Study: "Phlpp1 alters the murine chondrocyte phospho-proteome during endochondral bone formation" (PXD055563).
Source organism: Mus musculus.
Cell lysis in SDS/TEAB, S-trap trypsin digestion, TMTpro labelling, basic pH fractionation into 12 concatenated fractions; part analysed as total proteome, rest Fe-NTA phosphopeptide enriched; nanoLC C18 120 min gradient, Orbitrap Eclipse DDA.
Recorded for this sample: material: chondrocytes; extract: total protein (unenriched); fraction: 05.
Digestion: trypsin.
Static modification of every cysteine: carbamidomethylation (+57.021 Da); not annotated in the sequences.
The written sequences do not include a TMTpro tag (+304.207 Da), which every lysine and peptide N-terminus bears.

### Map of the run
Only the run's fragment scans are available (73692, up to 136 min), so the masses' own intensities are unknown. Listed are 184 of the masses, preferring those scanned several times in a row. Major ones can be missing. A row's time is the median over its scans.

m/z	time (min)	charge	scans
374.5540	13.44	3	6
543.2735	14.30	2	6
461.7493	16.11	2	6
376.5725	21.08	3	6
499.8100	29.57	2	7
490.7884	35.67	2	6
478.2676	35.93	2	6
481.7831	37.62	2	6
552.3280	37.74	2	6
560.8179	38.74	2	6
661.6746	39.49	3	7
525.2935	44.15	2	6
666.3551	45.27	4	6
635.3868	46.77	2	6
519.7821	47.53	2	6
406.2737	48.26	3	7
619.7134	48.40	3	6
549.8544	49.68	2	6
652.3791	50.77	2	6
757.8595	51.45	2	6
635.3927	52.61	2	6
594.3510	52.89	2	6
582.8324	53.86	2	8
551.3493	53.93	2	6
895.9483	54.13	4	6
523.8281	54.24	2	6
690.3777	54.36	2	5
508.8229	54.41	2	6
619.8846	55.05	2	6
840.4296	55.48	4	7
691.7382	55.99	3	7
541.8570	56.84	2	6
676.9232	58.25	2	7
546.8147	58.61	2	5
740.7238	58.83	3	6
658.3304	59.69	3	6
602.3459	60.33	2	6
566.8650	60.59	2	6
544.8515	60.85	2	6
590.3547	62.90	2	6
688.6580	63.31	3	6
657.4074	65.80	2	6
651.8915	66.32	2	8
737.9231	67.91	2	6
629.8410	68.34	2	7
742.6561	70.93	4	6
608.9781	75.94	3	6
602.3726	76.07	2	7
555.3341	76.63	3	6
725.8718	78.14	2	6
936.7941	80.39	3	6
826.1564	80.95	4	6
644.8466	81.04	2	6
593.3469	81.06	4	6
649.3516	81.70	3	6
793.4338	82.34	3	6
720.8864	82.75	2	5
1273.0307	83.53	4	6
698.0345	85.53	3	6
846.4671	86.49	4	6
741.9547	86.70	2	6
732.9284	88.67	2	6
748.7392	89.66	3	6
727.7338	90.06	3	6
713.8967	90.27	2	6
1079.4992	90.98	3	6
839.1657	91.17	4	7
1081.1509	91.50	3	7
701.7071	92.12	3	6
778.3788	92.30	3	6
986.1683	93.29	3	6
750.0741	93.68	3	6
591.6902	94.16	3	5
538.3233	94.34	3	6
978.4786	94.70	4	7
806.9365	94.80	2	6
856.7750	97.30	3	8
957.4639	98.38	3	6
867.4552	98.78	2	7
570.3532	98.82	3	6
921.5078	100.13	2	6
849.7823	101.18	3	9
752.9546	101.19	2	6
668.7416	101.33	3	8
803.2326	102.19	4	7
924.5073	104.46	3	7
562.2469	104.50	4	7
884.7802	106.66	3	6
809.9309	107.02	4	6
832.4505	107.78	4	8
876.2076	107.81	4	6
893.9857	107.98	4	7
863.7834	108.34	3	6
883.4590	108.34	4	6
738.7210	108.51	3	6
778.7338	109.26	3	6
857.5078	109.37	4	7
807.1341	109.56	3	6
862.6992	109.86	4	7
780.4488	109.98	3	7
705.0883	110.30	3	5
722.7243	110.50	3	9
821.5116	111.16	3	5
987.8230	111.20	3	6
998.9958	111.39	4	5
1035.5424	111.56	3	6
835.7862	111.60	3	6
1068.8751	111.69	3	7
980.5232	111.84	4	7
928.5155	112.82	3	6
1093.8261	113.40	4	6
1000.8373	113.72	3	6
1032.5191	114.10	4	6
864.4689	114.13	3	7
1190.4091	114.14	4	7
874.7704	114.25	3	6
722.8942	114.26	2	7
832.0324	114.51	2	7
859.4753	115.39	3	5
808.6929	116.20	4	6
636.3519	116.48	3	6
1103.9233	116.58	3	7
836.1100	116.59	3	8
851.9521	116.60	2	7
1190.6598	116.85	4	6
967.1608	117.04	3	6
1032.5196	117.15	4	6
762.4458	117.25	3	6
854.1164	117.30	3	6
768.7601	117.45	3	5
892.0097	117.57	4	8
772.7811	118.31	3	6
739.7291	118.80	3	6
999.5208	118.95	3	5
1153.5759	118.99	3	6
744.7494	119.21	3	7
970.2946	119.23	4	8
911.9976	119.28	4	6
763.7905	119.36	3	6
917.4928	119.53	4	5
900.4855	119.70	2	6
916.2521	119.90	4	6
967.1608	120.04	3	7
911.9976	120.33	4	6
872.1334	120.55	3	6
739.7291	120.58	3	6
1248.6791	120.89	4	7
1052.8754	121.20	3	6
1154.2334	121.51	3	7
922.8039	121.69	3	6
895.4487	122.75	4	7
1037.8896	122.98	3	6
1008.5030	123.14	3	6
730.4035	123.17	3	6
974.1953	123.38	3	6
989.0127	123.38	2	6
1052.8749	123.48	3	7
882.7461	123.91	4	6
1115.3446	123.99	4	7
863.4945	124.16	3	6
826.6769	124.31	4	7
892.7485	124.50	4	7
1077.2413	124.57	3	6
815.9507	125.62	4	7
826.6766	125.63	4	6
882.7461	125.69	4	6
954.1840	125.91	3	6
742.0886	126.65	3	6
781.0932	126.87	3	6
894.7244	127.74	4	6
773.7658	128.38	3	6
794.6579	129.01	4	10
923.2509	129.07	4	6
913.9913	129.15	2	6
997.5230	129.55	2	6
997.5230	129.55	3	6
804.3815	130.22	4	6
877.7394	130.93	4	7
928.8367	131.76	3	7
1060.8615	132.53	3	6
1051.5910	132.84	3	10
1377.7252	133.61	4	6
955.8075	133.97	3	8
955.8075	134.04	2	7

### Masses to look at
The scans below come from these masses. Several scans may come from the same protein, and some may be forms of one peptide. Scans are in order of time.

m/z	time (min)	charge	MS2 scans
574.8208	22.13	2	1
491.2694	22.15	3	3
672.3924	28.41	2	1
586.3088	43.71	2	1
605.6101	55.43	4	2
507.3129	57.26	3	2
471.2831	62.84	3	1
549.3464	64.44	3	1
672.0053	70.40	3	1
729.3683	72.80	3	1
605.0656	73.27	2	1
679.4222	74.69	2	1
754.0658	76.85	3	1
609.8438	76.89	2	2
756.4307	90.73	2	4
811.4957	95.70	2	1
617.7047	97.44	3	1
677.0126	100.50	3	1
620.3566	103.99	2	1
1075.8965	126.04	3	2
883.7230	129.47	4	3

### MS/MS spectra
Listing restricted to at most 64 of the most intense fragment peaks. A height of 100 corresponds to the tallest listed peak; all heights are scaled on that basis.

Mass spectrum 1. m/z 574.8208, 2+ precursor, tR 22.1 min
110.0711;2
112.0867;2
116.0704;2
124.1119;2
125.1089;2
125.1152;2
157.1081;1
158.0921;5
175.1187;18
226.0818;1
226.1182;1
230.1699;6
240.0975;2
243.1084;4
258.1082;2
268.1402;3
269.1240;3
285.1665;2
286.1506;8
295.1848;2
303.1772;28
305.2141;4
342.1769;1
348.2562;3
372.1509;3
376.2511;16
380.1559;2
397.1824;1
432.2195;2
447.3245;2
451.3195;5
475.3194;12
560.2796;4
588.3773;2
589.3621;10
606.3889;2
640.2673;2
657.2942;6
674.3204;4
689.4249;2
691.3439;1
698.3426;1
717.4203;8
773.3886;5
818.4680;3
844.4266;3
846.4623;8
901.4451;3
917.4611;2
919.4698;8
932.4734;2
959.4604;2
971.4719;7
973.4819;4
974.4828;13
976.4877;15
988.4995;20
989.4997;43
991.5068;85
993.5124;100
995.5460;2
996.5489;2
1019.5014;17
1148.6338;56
Peak assignments: y1 (175.1187), y2 (303.1772), y3 (432.2195), y4 (560.2796), y5 (674.3204), y6 (773.3886), b1 (376.2511), b2 (475.3194), b3 (589.3621), b4 (717.4203), b5 (846.4623), y1-H2O (157.1081), y1-NH3 (158.0921), y2-H2O (285.1665), y2-NH3 (286.1506), y5-NH3 (657.2942), a1 (348.2562), a2 (447.3245), a4 (689.4249), a5 (818.4680), prec (1148.6338), int. VNQ (342.1769), int. NQE (372.1509), imm. R-NH3 (112.0867), tag ion (305.2141)
Likeliest peptide: AVNQEQR (prob. 99%)
Protein: Kinesin-like protein KIF20B (Kif20b, Q80WE4)

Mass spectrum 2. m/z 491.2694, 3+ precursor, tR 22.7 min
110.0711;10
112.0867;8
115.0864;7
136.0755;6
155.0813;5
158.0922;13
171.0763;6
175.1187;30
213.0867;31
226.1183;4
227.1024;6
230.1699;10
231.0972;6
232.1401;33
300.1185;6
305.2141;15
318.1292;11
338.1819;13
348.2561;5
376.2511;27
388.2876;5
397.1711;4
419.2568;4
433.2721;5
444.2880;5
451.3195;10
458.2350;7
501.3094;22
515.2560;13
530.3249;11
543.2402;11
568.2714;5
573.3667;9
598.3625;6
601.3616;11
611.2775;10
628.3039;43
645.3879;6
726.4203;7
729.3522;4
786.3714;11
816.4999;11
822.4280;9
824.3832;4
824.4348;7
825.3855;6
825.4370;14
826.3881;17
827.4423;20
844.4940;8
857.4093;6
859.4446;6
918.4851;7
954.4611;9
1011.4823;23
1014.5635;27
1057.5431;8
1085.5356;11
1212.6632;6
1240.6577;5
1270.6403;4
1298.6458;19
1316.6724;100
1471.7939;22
Peak assignments: y1 (175.1187), y2 (232.1401), y4 (458.2350), b1 (376.2511), b2 (433.2721), b7 (1014.5635), b9 (1240.6577), y1-NH3 (158.0922), a1 (348.2561), a9 (1212.6632), prec (1471.7939), imm. R-NH3 (112.0867), tag ion (305.2141)
Likeliest peptide: AGEQPRAEPGR (prob. 60%)
Protein: Unconventional myosin-XV (Myo15a, Q9QZZ4), if the peptide is right

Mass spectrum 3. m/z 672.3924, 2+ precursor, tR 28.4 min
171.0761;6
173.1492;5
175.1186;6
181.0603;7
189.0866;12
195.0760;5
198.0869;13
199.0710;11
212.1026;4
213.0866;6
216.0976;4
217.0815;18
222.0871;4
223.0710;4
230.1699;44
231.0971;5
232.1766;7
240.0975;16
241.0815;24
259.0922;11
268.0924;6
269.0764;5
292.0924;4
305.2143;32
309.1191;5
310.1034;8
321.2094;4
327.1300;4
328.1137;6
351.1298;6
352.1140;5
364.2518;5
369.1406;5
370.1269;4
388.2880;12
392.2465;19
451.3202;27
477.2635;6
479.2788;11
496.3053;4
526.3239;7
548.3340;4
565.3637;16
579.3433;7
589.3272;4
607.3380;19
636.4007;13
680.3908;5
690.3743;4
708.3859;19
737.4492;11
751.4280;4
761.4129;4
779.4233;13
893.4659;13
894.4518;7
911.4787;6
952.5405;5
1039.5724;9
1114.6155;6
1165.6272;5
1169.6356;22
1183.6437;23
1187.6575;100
Peak assignments: y1 (451.3202), y2 (565.3637), y3 (636.4007), y4 (737.4492), y6 (952.5405), b1 (392.2465), b2 (479.2788), b3 (607.3380), b4 (708.3859), b5 (779.4233), b6 (893.4659), y2-NH3 (548.3340), b3-H2O (589.3272), b4-H2O (690.3743), b5-H2O (761.4129), a1 (364.2518), a3 (579.3433), a4 (680.3908), a5 (751.4280), tag ion (305.2143)
Likeliest peptide: SSQTANK (prob. 99%)
Protein: Poly(ADP-ribose) glycohydrolase (Parg, O88622)

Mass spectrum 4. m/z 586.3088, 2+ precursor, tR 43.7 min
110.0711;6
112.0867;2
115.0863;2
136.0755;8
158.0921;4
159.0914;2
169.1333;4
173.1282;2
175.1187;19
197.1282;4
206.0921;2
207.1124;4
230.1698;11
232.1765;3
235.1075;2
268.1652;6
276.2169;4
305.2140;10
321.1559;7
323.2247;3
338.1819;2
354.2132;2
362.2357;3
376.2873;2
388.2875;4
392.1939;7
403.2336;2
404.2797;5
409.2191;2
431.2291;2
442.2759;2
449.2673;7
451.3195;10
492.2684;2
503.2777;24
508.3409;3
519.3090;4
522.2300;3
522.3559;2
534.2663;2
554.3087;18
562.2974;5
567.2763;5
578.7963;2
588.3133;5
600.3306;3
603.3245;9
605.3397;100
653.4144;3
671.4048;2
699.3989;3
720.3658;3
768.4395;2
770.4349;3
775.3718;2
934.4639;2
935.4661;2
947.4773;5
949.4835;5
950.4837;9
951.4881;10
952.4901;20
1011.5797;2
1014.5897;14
Peak assignments: y1 (175.1187), y2 (338.1819), y3 (409.2191), y5 (605.3397), y6 (720.3658), b2 (567.2763), y1-NH3 (158.0921), y2-NH3 (321.1559), y3-NH3 (392.1939), y5-NH3 (588.3133), b2-CH4SO (503.2777), b3-CH4SO (600.3306), b4-CH4SO (699.3989), b5-CH4SO (770.4349), prec-CH4SO++ (554.3087), int. PVA (268.1652), int. PVAY (431.2291), imm. R-NH3 (112.0867), imm. Y (136.0755), tag ion (305.2140)
Likeliest peptide: M(+15.99)DPVAYR (prob. 99%)
Protein: Glutamine--tRNA ligase (Qars1, Q8BML9)

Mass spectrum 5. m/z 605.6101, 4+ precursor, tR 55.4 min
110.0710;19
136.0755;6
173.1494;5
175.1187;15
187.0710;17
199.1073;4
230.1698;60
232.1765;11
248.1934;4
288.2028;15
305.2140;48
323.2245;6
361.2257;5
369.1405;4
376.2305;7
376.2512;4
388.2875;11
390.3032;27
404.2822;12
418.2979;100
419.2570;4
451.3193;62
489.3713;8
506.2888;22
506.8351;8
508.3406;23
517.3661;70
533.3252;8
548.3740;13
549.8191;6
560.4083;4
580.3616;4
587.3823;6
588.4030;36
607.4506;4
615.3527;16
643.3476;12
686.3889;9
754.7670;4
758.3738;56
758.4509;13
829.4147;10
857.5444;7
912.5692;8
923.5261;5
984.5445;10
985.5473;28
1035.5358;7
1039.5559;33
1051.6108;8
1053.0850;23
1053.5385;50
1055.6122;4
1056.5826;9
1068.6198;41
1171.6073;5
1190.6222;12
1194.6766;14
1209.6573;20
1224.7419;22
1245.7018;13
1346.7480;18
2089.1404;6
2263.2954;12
Peak assignments: y1 (451.3193), y2 (580.3616), y3++ (506.8351), y5 (1224.7419), b1 (418.2979), b2 (533.3252), a1 (390.3032), tag ion (305.2140)
Likeliest peptide: LDKDDPDKEK (prob. 99%)
Protein: Dedicator of cytokinesis protein 1 (Dock1, Q8BUR4)
Probably co-isolated: GGSHDAPENTLAAIR (3+, m/z 604.99): y1 (175.1187), y2 (288.2028), b2 (419.2570), b3 (506.2888), b4 (643.3476), b5 (758.3738), y7 (758.4509), b6 (829.4147), y9 (984.5445)

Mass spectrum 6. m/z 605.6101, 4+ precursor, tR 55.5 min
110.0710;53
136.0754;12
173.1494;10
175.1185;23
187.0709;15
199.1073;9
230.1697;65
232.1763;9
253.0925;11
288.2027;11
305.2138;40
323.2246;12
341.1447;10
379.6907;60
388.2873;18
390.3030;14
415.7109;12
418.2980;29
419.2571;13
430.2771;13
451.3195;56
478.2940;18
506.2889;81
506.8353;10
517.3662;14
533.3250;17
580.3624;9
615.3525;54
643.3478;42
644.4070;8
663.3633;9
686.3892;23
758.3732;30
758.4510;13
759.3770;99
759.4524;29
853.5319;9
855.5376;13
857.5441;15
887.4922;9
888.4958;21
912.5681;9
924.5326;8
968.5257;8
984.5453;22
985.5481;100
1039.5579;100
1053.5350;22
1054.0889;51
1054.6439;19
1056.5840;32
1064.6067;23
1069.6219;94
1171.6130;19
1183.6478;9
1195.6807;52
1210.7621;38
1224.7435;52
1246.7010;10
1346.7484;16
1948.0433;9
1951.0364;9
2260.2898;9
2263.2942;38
The same precursor as scan 5 and at about the same time. Shared peaks include that scan's b1, b2, y1, y2, y3++ and y5.
Peak assignments: y1 (451.3195), y2 (580.3624), y3++ (506.8353), y5 (1224.7435), b1 (418.2980), b2 (533.3250), b5 (1195.6807), a1 (390.3030), tag ion (305.2138)
Likeliest peptide: LDKDDPDKEK (prob. 90%)
Protein: Dedicator of cytokinesis protein 1 (Dock1, Q8BUR4)
Probably co-isolated: GGSHDAPENTLAAIR (3+, m/z 604.99): y1 (175.1185), y2 (288.2027), b2 (419.2571), y4 (430.2771), b3 (506.2889), b4 (643.3478), y6 (644.4070), b5 (758.3732), y7 (758.4510), y8 (887.4922), y9 (984.5453)

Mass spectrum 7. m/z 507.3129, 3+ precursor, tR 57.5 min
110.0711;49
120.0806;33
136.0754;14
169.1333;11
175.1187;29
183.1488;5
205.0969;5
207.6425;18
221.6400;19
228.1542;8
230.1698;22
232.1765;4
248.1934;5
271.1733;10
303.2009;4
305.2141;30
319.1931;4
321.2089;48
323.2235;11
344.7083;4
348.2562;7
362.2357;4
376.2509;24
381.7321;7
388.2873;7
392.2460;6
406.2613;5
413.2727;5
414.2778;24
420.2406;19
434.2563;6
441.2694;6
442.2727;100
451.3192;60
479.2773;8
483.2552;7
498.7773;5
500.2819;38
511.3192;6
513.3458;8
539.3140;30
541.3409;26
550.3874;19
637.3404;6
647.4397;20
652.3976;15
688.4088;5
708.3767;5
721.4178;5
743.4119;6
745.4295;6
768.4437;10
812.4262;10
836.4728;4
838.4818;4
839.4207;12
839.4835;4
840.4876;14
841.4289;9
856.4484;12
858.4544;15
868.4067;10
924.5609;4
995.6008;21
Peak assignments: y1 (451.3192), y2 (550.3874), y3 (647.4397), b1 (442.2727), b1++ (221.6400), b2 (541.3409), b2++ (271.1733), b3 (688.4088), b3++ (344.7083), b4 (745.4295), a1 (414.2778), a2 (513.3458), int. FG (205.0969), imm. H (110.0711), imm. F (120.0806), tag ion (305.2141)
Likeliest peptide: HVFGQPVK (prob. 99%)
Protein: Coronin-1B (Coro1b, Q9WUM3)

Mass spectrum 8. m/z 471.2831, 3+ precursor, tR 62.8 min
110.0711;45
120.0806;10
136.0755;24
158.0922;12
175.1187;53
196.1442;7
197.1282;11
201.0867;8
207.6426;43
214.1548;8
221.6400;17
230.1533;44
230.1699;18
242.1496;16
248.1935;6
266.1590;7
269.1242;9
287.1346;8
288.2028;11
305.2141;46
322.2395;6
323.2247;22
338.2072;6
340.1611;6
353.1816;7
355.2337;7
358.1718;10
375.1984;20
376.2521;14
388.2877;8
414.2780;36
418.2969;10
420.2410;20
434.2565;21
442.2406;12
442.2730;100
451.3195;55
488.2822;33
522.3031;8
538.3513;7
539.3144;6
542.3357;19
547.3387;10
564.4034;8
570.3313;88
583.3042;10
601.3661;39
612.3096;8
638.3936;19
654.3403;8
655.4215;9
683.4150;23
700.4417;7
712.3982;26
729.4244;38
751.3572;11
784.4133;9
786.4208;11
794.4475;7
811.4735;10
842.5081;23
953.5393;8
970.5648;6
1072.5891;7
Peak assignments: y1 (175.1187), y3 (375.1984), y4 (488.2822), y5 (601.3661), y6 (729.4244), y7 (842.5081), y8 (970.5648), b1 (442.2730), b1++ (221.6400), b2 (570.3313), b3 (683.4150), b4 (811.4735), y1-NH3 (158.0922), y2-NH3 (287.1346), y3-NH3 (358.1718), y6-NH3 (712.3982), y8-NH3 (953.5393), b4-NH3 (794.4475), a1 (414.2780), a2 (542.3357), a3 (655.4215), int. AE (201.0867), int. QL-CO (214.1548), int. QL (242.1496), int. LQL (355.2337), imm. H (110.0711), tag ion (305.2141)
Likeliest peptide: HQLQLLAER (prob. 99%)
Protein: Glutamine--tRNA ligase (Qars1, Q8BML9)

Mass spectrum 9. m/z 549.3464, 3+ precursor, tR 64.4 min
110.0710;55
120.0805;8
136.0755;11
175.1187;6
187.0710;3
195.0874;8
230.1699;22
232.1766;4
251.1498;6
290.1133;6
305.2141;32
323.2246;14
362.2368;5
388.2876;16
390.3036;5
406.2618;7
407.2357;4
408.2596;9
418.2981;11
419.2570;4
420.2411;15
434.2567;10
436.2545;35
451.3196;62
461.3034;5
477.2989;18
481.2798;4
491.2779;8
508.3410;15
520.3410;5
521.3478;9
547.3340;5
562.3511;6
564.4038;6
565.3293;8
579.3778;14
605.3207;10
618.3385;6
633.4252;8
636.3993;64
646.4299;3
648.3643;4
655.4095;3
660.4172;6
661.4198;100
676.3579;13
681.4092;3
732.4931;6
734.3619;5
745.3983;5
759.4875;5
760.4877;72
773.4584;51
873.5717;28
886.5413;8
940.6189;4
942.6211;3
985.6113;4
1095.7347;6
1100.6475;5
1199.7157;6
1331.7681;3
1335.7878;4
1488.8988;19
Peak assignments: y1 (451.3196), y2 (579.3778), y3 (636.3993), y4 (773.4584), y5 (886.5413), y6 (985.6113), b1 (406.2618), b2 (477.2989), b4 (661.4198), b5 (760.4877), b6 (873.5717), y2-NH3 (562.3511), a3 (520.3410), a4 (633.4252), a5 (732.4931), int. HG (195.0874), int. LH (251.1498), imm. H (110.0710), tag ion (305.2141)
Likeliest peptide: TAALVLHGQK (prob. 99%)
Protein: Protein FAM114A2 (Fam114a2, Q8VE88)

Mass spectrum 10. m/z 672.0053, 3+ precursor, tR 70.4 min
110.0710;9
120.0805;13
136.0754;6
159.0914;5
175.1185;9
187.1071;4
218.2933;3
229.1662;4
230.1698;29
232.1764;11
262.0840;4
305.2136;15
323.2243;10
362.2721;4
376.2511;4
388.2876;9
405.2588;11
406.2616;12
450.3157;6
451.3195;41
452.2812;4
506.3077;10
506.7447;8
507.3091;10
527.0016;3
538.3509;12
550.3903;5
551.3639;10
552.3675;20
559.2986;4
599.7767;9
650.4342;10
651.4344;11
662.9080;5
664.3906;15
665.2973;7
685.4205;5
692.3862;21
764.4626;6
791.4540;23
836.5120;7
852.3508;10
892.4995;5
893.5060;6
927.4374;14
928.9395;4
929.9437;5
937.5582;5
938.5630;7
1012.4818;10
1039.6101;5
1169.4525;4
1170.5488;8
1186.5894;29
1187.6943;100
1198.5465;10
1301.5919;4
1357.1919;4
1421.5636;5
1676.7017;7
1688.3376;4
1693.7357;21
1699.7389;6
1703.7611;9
Peak assignments: y1 (451.3195), y2 (538.3509), y3 (685.4205), b1 (452.2812), b5 (1012.4818), b5++ (506.7447), b7 (1198.5465), b7++ (599.7767), b8++ (665.2973), a7 (1170.5488), imm. F (120.0805), tag ion (305.2136)
Likeliest peptide: FRCEDGEMFSK (prob. 99%)
Protein: CCN family member 1 (Ccn1, P18406)

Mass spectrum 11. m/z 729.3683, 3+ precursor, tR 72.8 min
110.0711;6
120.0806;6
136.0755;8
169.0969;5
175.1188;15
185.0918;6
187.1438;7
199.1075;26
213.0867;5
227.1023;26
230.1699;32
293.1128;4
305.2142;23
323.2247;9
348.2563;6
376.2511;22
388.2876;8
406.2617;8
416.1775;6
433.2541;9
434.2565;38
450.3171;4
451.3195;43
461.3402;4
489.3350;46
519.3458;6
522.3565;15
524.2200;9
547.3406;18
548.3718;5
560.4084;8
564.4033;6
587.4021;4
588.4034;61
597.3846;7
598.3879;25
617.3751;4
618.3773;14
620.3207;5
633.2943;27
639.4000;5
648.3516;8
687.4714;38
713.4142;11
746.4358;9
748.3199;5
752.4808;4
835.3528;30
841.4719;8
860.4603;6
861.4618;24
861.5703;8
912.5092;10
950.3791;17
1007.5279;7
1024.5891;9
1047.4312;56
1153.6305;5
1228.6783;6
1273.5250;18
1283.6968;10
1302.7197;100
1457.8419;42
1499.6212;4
Peak assignments: y1 (175.1188), y5 (633.2943), y6 (748.3199), y7 (835.3528), y8 (950.3791), y9 (1047.4312), y9++ (524.2200), y11 (1273.5250), y13 (1499.6212), b1 (376.2511), b2 (489.3350), b3 (588.4034), b4 (687.4714), a1 (348.2563), a2 (461.3402), a3 (560.4084), tag ion (305.2142)
Likeliest peptide: ALVVPEPEPDSDSNQER (prob. 99%)
Protein: E3 ubiquitin-protein ligase BRE1A (Rnf20, Q5DTM8)
Probably co-isolated: EIAQDFK (2+, m/z 729.93): y1 (451.3195), b2 (547.3406), y2 (598.3879), b3 (618.3773), y3 (713.4142), b4 (746.4358), y4 (841.4719), b5 (861.4618), y5 (912.5092)

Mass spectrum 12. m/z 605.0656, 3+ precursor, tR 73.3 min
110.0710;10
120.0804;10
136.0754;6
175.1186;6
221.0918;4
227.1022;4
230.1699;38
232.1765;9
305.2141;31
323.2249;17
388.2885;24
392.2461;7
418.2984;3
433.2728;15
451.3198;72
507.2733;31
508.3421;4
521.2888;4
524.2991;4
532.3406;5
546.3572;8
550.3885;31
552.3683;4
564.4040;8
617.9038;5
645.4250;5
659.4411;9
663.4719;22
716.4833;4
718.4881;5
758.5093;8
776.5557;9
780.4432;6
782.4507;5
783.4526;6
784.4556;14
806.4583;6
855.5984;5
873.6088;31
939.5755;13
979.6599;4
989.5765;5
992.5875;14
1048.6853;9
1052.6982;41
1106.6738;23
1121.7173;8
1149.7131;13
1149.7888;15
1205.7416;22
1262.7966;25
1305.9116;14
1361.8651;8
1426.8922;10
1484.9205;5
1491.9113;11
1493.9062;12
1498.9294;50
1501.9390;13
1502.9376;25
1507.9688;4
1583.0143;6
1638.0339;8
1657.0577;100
Peak assignments: y1 (451.3198), y2 (550.3885), y3 (663.4719), y4 (776.5557), y5 (873.6088), y6 (1305.9116), b1 (392.2461), b2 (507.2733), b3 (939.5755), b5 (1149.7131), b6 (1262.7966), b7 (1361.8651), a5 (1121.7173), tag ion (305.2141)
Likeliest peptide: SDKPLLVK as its M+1 isotope (prob. 99%)
Protein: Nucleolar protein 10 (Nol10, Q5RJG1)

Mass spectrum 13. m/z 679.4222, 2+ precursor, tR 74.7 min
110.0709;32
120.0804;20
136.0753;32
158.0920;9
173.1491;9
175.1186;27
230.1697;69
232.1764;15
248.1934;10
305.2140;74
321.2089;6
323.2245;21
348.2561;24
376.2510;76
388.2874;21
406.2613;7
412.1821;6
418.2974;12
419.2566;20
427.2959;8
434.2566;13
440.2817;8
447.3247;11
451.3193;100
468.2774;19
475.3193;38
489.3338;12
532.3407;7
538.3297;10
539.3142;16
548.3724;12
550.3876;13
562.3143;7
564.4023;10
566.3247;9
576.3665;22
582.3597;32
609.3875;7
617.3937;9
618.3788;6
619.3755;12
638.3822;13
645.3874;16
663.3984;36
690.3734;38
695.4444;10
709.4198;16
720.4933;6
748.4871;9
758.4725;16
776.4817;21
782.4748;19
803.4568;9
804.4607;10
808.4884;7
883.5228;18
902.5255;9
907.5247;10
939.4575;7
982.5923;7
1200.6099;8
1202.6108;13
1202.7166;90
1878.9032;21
Peak assignments: y1 (451.3193), y2 (582.3597), y3 (695.4444), y4 (782.4748), y5 (883.5228), y6 (982.5923), b1 (376.2510), b2 (475.3193), b3 (576.3665), b4 (663.3984), b5 (776.4817), b6 (907.5247), b4-H2O (645.3874), b5-H2O (758.4725), a1 (348.2561), a2 (447.3247), a3 (548.3724), a5 (748.4871), tag ion (305.2140)
Likeliest peptide: AVTSIMK (prob. 99%)
Protein: Zinc finger protein 638 (Znf638, Q61464)

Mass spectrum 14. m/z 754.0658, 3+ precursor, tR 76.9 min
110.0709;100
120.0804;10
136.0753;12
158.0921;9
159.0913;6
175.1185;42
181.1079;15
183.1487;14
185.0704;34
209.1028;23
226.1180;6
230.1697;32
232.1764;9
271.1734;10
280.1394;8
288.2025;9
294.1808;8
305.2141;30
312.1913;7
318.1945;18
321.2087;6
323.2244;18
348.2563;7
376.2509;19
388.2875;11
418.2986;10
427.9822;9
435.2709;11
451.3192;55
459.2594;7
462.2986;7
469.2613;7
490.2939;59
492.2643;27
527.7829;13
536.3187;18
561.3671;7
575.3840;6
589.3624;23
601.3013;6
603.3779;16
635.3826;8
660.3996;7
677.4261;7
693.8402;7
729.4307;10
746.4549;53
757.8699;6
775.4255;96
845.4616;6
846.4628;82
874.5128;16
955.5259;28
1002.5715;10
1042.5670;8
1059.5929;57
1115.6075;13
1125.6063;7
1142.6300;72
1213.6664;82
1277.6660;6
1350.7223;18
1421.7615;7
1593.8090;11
Peak assignments: y1 (175.1185), y2 (288.2025), y3 (435.2709), y4 (536.3187), y6 (746.4549), y7 (874.5128), y8 (1002.5715), y9 (1059.5929), y11 (1277.6660), b1 (376.2509), b2 (490.2939), b3 (603.3779), b4 (660.3996), b5 (775.4255), b6 (846.4628), b7++ (492.2643), b8++ (527.7829), b9++ (601.3013), b11++ (693.8402), b12++ (757.8699), y1-NH3 (158.0921), y2-NH3 (271.1734), y6-NH3 (729.4307), y9-NH3 (1042.5670), y10-CH4SO (1142.6300), y11-CH4SO (1213.6664), y12-CH4SO (1350.7223), y13-CH4SO (1421.7615), y15-CH4SO (1593.8090), a1 (348.2563), a2 (462.2986), a3 (575.3840), int. AH-CO (181.1079), int. AH (209.1028), int. QP (226.1180), int. AHA (280.1394), int. PIT-H2O (294.1808), int. PIT (312.1913), int. PITF (459.2594), imm. H (110.0709), imm. F (120.0804), tag ion (305.2141)
Likeliest peptide: ANIGDAHAM(+15.99)GQQPITFLR (prob. 99%)
Protein: Alanine aminotransferase 2 (Gpt2, Q8BGT5)

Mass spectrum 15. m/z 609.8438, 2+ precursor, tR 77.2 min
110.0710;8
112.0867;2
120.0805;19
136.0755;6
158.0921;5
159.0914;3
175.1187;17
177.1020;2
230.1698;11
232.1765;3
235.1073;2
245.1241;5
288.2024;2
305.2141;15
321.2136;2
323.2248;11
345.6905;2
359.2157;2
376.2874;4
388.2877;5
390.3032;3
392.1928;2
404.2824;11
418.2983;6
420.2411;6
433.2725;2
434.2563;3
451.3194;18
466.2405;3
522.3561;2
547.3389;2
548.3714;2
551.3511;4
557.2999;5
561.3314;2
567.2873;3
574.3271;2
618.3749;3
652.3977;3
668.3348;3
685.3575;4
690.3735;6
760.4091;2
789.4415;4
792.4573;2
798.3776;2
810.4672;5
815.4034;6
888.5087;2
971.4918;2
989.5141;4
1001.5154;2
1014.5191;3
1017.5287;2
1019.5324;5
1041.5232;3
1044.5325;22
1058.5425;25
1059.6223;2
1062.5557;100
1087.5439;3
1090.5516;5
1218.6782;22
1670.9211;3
Peak assignments: y1 (175.1187), y4 (466.2405), y5 (567.2873), y6 (668.3348), y7 (815.4034), b1 (404.2824), b2 (551.3511), b3 (652.3977), b5 (810.4672), y1-NH3 (158.0921), y2-NH3 (245.1241), y3-NH3 (392.1928), y7-NH3 (798.3776), b5-H2O (792.4573), a1 (376.2874), prec (1218.6782), imm. R-NH3 (112.0867), imm. F (120.0805), tag ion (305.2141)
Likeliest peptide: VFTTGFSR (prob. 99%)
Protein: Coronin-1B (Coro1b, Q9WUM3) (or a close relative)

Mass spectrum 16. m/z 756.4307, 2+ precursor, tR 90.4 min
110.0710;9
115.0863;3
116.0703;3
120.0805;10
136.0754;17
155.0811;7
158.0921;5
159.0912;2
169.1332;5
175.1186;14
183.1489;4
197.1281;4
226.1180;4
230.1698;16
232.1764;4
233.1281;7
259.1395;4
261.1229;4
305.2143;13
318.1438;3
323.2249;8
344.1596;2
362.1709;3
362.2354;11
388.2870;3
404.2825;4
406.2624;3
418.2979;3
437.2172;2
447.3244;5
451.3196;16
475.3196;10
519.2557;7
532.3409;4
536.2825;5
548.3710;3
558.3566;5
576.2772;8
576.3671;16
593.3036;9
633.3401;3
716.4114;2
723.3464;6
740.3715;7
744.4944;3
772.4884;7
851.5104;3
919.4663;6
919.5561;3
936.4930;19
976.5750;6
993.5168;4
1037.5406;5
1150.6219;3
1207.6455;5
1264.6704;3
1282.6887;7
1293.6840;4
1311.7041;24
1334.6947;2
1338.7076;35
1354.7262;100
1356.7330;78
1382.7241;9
Peak assignments: y1 (175.1186), y4 (536.2825), y5 (593.3036), y6 (740.3715), y8 (936.4930), y9 (1037.5406), y10 (1150.6219), b1 (362.2354), b2 (475.3196), b3 (576.3671), b5 (772.4884), b6 (919.5561), b7 (976.5750), y1-NH3 (158.0921), y2-NH3 (259.1395), y4-NH3 (519.2557), y5-NH3 (576.2772), y6-NH3 (723.3464), y8-NH3 (919.4663), b3-H2O (558.3566), a2 (447.3244), a3 (548.3710), a5 (744.4944), int. GPY (318.1438), int. PYT-H2O (344.1596), int. PYT (362.1709), imm. F (120.0805), imm. Y (136.0754), tag ion (305.2143)
Likeliest peptide: GLTPVFGPYTR (prob. 99%)
Protein: Mesoderm-specific transcript protein (Mest, Q07646)

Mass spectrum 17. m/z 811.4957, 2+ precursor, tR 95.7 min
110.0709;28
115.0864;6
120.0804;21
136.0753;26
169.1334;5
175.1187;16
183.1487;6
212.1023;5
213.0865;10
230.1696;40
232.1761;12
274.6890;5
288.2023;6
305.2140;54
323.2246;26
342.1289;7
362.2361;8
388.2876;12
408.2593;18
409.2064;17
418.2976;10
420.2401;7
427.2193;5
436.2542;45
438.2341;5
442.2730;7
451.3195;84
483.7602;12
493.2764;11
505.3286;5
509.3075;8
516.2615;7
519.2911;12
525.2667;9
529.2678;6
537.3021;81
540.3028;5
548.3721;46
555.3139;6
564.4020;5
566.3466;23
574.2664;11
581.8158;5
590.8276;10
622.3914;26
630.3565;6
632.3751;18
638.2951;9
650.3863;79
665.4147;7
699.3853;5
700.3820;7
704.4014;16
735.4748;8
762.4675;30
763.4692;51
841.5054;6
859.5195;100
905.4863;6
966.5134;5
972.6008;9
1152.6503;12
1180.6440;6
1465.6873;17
Peak assignments: y1 (451.3195), y2 (566.3466), y3 (665.4147), y4 (762.4675), y5 (859.5195), y6 (972.6008), b1 (436.2542), b2 (537.3021), b3 (650.3863), b4 (763.4692), y5-H2O (841.5054), b2-H2O (519.2911), b3-H2O (632.3751), a1 (408.2593), a2 (509.3075), a3 (622.3914), a4 (735.4748), int. PPVD (409.2064), tag ion (305.2140)
Likeliest peptide: MTILPPVDK (prob. 99%)
Protein: Alanine aminotransferase 2 (Gpt2, Q8BGT5)

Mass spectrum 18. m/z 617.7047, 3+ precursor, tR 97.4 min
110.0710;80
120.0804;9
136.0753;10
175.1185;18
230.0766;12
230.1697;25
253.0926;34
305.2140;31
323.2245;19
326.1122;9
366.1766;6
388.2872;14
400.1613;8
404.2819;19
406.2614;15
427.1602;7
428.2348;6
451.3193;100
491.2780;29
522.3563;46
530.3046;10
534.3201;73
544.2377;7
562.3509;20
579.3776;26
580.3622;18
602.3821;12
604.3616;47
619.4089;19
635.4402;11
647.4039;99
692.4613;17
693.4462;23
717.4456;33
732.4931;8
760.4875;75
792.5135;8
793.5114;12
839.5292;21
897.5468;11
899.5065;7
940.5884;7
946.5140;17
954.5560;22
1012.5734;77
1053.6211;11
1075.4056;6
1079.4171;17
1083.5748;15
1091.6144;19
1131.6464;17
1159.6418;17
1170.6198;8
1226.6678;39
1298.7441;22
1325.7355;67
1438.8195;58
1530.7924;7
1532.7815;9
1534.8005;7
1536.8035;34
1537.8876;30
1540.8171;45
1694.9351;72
Peak assignments: y1 (451.3193), y2 (579.3776), y3 (692.4613), y4 (839.5292), y5 (954.5560), y6 (1091.6144), b1 (406.2614), b2 (534.3201), b3 (647.4039), b4 (760.4875), b5 (897.5468), b6 (1012.5734), b7 (1159.6418), y2-NH3 (562.3509), a3 (619.4089), a4 (732.4931), a7 (1131.6464), int. HD (253.0926), int. IHD (366.1766), int. HDF (400.1613), imm. H (110.0710), imm. F (120.0804), tag ion (305.2140)
Likeliest peptide: TQIIHDFLQK (prob. 99%)
Protein: DNA ligase 3 (Lig3, P97386)

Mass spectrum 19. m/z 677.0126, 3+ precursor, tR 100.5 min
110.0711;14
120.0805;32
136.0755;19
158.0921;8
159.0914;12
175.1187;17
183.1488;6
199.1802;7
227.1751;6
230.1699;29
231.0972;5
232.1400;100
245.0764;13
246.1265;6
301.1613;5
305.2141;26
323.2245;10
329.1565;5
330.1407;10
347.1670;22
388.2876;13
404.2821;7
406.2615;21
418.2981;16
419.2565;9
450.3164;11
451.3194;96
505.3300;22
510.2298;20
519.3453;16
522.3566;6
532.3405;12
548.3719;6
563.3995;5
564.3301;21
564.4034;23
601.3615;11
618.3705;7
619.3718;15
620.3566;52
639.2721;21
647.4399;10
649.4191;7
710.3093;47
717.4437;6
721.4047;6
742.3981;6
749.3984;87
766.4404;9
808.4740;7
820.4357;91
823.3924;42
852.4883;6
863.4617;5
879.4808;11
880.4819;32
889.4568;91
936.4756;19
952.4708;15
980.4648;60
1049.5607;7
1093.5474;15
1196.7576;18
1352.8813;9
Peak assignments: y1 (175.1187), y2 (232.1400), y3 (347.1670), y4 (510.2298), y5 (639.2721), y6 (710.3093), y7 (823.3924), y8 (936.4756), y9 (1049.5607), b1 (406.2615), b2 (505.3300), b3 (620.3566), b4 (749.3984), b5 (820.4357), b6 (980.4648), b7 (1093.5474), y1-NH3 (158.0921), y3-H2O (329.1565), y3-NH3 (330.1407), a4 (721.4047), a6 (952.4708), int. LL-CO (199.1802), int. LL (227.1751), int. DE (245.0764), imm. Y (136.0755), tag ion (305.2141)
Likeliest peptide: TVDEACLLLAEYN(+0.98)GR (prob. 99%)
Protein: Regulation of nuclear pre-mRNA domain-containing protein 1B (Rprd1b, Q9CSU0)

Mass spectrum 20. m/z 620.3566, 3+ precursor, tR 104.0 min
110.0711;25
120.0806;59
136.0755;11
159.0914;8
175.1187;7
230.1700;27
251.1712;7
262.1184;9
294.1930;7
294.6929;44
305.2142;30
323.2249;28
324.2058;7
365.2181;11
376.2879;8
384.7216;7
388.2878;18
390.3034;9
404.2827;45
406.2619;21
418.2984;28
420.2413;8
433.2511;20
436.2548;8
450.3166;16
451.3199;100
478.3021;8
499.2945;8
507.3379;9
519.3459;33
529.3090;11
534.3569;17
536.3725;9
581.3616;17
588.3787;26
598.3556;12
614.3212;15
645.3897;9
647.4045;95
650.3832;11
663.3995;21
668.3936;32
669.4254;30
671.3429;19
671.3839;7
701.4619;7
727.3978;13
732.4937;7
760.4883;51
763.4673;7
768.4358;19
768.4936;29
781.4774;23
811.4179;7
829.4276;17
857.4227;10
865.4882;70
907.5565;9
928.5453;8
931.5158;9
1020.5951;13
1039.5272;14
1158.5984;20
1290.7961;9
Peak assignments: y1 (451.3199), y2 (588.3787), y2++ (294.6929), y3 (701.4619), y5 (931.5158), b1 (418.2984), b2 (581.3616), b3 (668.3936), b4 (781.4774), b5 (928.5453), b7 (1158.5984), b3-H2O (650.3832), b4-H2O (763.4673), a1 (390.3034), imm. H (110.0711), imm. F (120.0806), imm. Y (136.0755), tag ion (305.2142)
Likeliest peptide: LYSLFN(+0.98)DIHK (prob. 95%)
Protein: CCN family member 1 (Ccn1, P18406)

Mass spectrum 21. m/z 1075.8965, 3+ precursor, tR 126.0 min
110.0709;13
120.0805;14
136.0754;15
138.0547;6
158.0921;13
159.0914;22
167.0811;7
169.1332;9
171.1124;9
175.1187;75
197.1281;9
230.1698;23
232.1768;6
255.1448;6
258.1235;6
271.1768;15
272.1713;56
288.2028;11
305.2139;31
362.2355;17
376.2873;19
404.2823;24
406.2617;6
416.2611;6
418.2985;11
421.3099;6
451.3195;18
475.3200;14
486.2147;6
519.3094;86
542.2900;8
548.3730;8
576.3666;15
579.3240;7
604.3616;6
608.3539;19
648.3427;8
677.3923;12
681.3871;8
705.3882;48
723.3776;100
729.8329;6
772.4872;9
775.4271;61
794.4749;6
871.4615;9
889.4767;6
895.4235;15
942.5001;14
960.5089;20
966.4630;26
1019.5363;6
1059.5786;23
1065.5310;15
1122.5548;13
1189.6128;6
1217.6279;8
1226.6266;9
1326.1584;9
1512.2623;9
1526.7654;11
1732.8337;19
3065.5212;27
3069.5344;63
Against scan 16, this peptide measures about 1713.82 Da heavier. Recurring here: scan 16's b1, b2, b3, b5 and y1.
Peak assignments: y1 (175.1187), y2 (288.2028), y6 (775.4271), y9 (1189.6128), y14 (1732.8337), b1 (362.2355), b2 (475.3200), b3 (576.3666), b5 (772.4872), y1-NH3 (158.0921), y2-NH3 (271.1768), a3 (548.3730), imm. F (120.0805), imm. Y (136.0754), imm. W (159.0914), tag ion (305.2139)
Likeliest peptide: GLTPVFGPYTRPTESELWDMWAVIR (prob. 90%)
Protein: Mesoderm-specific transcript protein (Mest, Q07646)

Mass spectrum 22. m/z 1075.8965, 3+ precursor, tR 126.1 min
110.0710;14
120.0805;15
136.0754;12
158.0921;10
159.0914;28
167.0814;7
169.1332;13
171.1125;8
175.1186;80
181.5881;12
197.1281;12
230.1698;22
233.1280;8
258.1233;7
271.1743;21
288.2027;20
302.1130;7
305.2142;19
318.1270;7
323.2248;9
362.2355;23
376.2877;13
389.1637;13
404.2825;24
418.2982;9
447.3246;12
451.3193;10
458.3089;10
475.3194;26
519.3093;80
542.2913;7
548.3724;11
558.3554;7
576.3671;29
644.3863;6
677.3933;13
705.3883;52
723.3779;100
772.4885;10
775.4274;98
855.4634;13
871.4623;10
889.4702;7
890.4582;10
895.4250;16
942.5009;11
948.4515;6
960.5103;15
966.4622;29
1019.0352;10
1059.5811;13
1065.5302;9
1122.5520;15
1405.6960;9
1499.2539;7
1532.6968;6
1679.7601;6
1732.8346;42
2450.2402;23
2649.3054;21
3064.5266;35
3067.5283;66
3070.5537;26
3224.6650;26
The same precursor as scan 21 and at about the same time. The peaks in common include that scan's b1, b2, b3, b5, y1, y2, y6 and y14.
Peak assignments: y1 (175.1186), y2 (288.2027), y4 (458.3089), y5 (644.3863), y6 (775.4274), y7 (890.4582), y11 (1405.6960), y14 (1732.8346), b1 (362.2355), b2 (475.3194), b3 (576.3671), b5 (772.4885), b16++ (1019.0352), y1-NH3 (158.0921), y2-NH3 (271.1743), b3-H2O (558.3554), a2 (447.3246), a3 (548.3724), int. TES (318.1270), int. MWA (389.1637), imm. F (120.0805), imm. Y (136.0754), imm. W (159.0914), tag ion (305.2142)
Likeliest peptide: GLTPVFGPYTRPTESELWDMWAVIR (prob. 99%)
Protein: Mesoderm-specific transcript protein (Mest, Q07646)

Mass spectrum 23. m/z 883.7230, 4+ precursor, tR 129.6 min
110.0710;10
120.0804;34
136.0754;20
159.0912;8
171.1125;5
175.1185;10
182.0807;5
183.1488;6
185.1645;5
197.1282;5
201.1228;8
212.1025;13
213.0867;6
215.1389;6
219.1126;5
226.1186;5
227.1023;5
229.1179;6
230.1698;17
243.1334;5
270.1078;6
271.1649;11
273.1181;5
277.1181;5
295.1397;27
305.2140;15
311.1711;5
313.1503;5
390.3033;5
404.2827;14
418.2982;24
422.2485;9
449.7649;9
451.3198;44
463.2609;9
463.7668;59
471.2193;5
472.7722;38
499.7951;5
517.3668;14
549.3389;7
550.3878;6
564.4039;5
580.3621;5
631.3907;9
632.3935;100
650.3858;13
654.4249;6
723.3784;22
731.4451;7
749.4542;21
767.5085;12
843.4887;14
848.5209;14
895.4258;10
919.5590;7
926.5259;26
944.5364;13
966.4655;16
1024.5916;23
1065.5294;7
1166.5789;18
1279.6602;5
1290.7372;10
Peak assignments: y1 (451.3198), y2 (550.3878), b1 (418.2982), b2 (549.3389), b3 (650.3858), b4 (749.4542), b5 (848.5209), b6 (919.5590), b4-H2O (731.4451), a1 (390.3033), int. AGP (226.1186), int. GPD (270.1078), int. PVN (311.1711), imm. F (120.0804), tag ion (305.2140)
Likeliest peptide: LMTVVAGPDPVNTTFLNFMAVQDDTVK (prob. 90%)
Protein: 1-phosphatidylinositol 4,5-bisphosphate phosphodiesterase beta-3 (Plcb3, P51432)

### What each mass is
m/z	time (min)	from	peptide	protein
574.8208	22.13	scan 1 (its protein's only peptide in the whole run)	AVNQEQR	Kif20b (rests on one peptide)
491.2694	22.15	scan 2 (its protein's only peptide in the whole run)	AGEQPRAEPGR (uncertain)	Myo15a, if the peptide is right (rests on one peptide)
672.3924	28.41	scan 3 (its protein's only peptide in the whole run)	SSQTANK	Parg (rests on one peptide)
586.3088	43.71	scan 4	M(+15.99)DPVAYR	Qars1
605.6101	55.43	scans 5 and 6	LDKDDPDKEK	Dock1
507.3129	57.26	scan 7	HVFGQPVK	Coro1b
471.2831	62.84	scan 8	HQLQLLAER	Qars1
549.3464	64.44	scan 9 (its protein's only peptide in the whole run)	TAALVLHGQK	Fam114a2 (rests on one peptide)
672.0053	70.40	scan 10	FRCEDGEMFSK	Ccn1
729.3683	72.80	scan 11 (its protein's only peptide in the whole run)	ALVVPEPEPDSDSNQER	Rnf20 (rests on one peptide)
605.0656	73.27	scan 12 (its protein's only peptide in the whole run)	SDKPLLVK as its M+1 isotope	Nol10 (rests on one peptide)
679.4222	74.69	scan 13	AVTSIMK	Znf638
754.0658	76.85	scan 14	ANIGDAHAM(+15.99)GQQPITFLR	Gpt2
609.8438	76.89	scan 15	VFTTGFSR	Coro1b (or a close relative)
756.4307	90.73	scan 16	GLTPVFGPYTR	Mest
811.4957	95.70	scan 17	MTILPPVDK	Gpt2
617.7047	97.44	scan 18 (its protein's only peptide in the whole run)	TQIIHDFLQK	Lig3 (rests on one peptide)
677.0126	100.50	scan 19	TVDEACLLLAEYN(+0.98)GR	Rprd1b
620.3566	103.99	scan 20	LYSLFN(+0.98)DIHK	Ccn1
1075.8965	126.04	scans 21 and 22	GLTPVFGPYTRPTESELWDMWAVIR	Mest
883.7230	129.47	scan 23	LMTVVAGPDPVNTTFLNFMAVQDDTVK	Plcb3

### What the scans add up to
- Scans 4 and 8: 2 peptides of Glutamine--tRNA ligase (Qars1, Q8BML9). These scans cover residues 133-141 and 413-419 of its 775 residues.
- Scans 7 and 15: 2 peptides of Coronin-1B (Coro1b, Q9WUM3). These scans cover residues 14-21 and 234-241 of its 484 residues. 1 of the peptides could also come from a close relative.
- Scans 10 and 20: 2 peptides of CCN family member 1 (Ccn1, P18406). These scans cover residues 333-343 and 367-376 of its 379 residues.
- Scans 14 and 17: 2 peptides of Alanine aminotransferase 2 (Gpt2, Q8BGT5). These scans cover residues 93-110 and 494-502 of its 522 residues.
- Scans 16, 21 and 22: 2 peptides of Mesoderm-specific transcript protein (Mest, Q07646). These scans cover residues 216-240 of its 335 residues.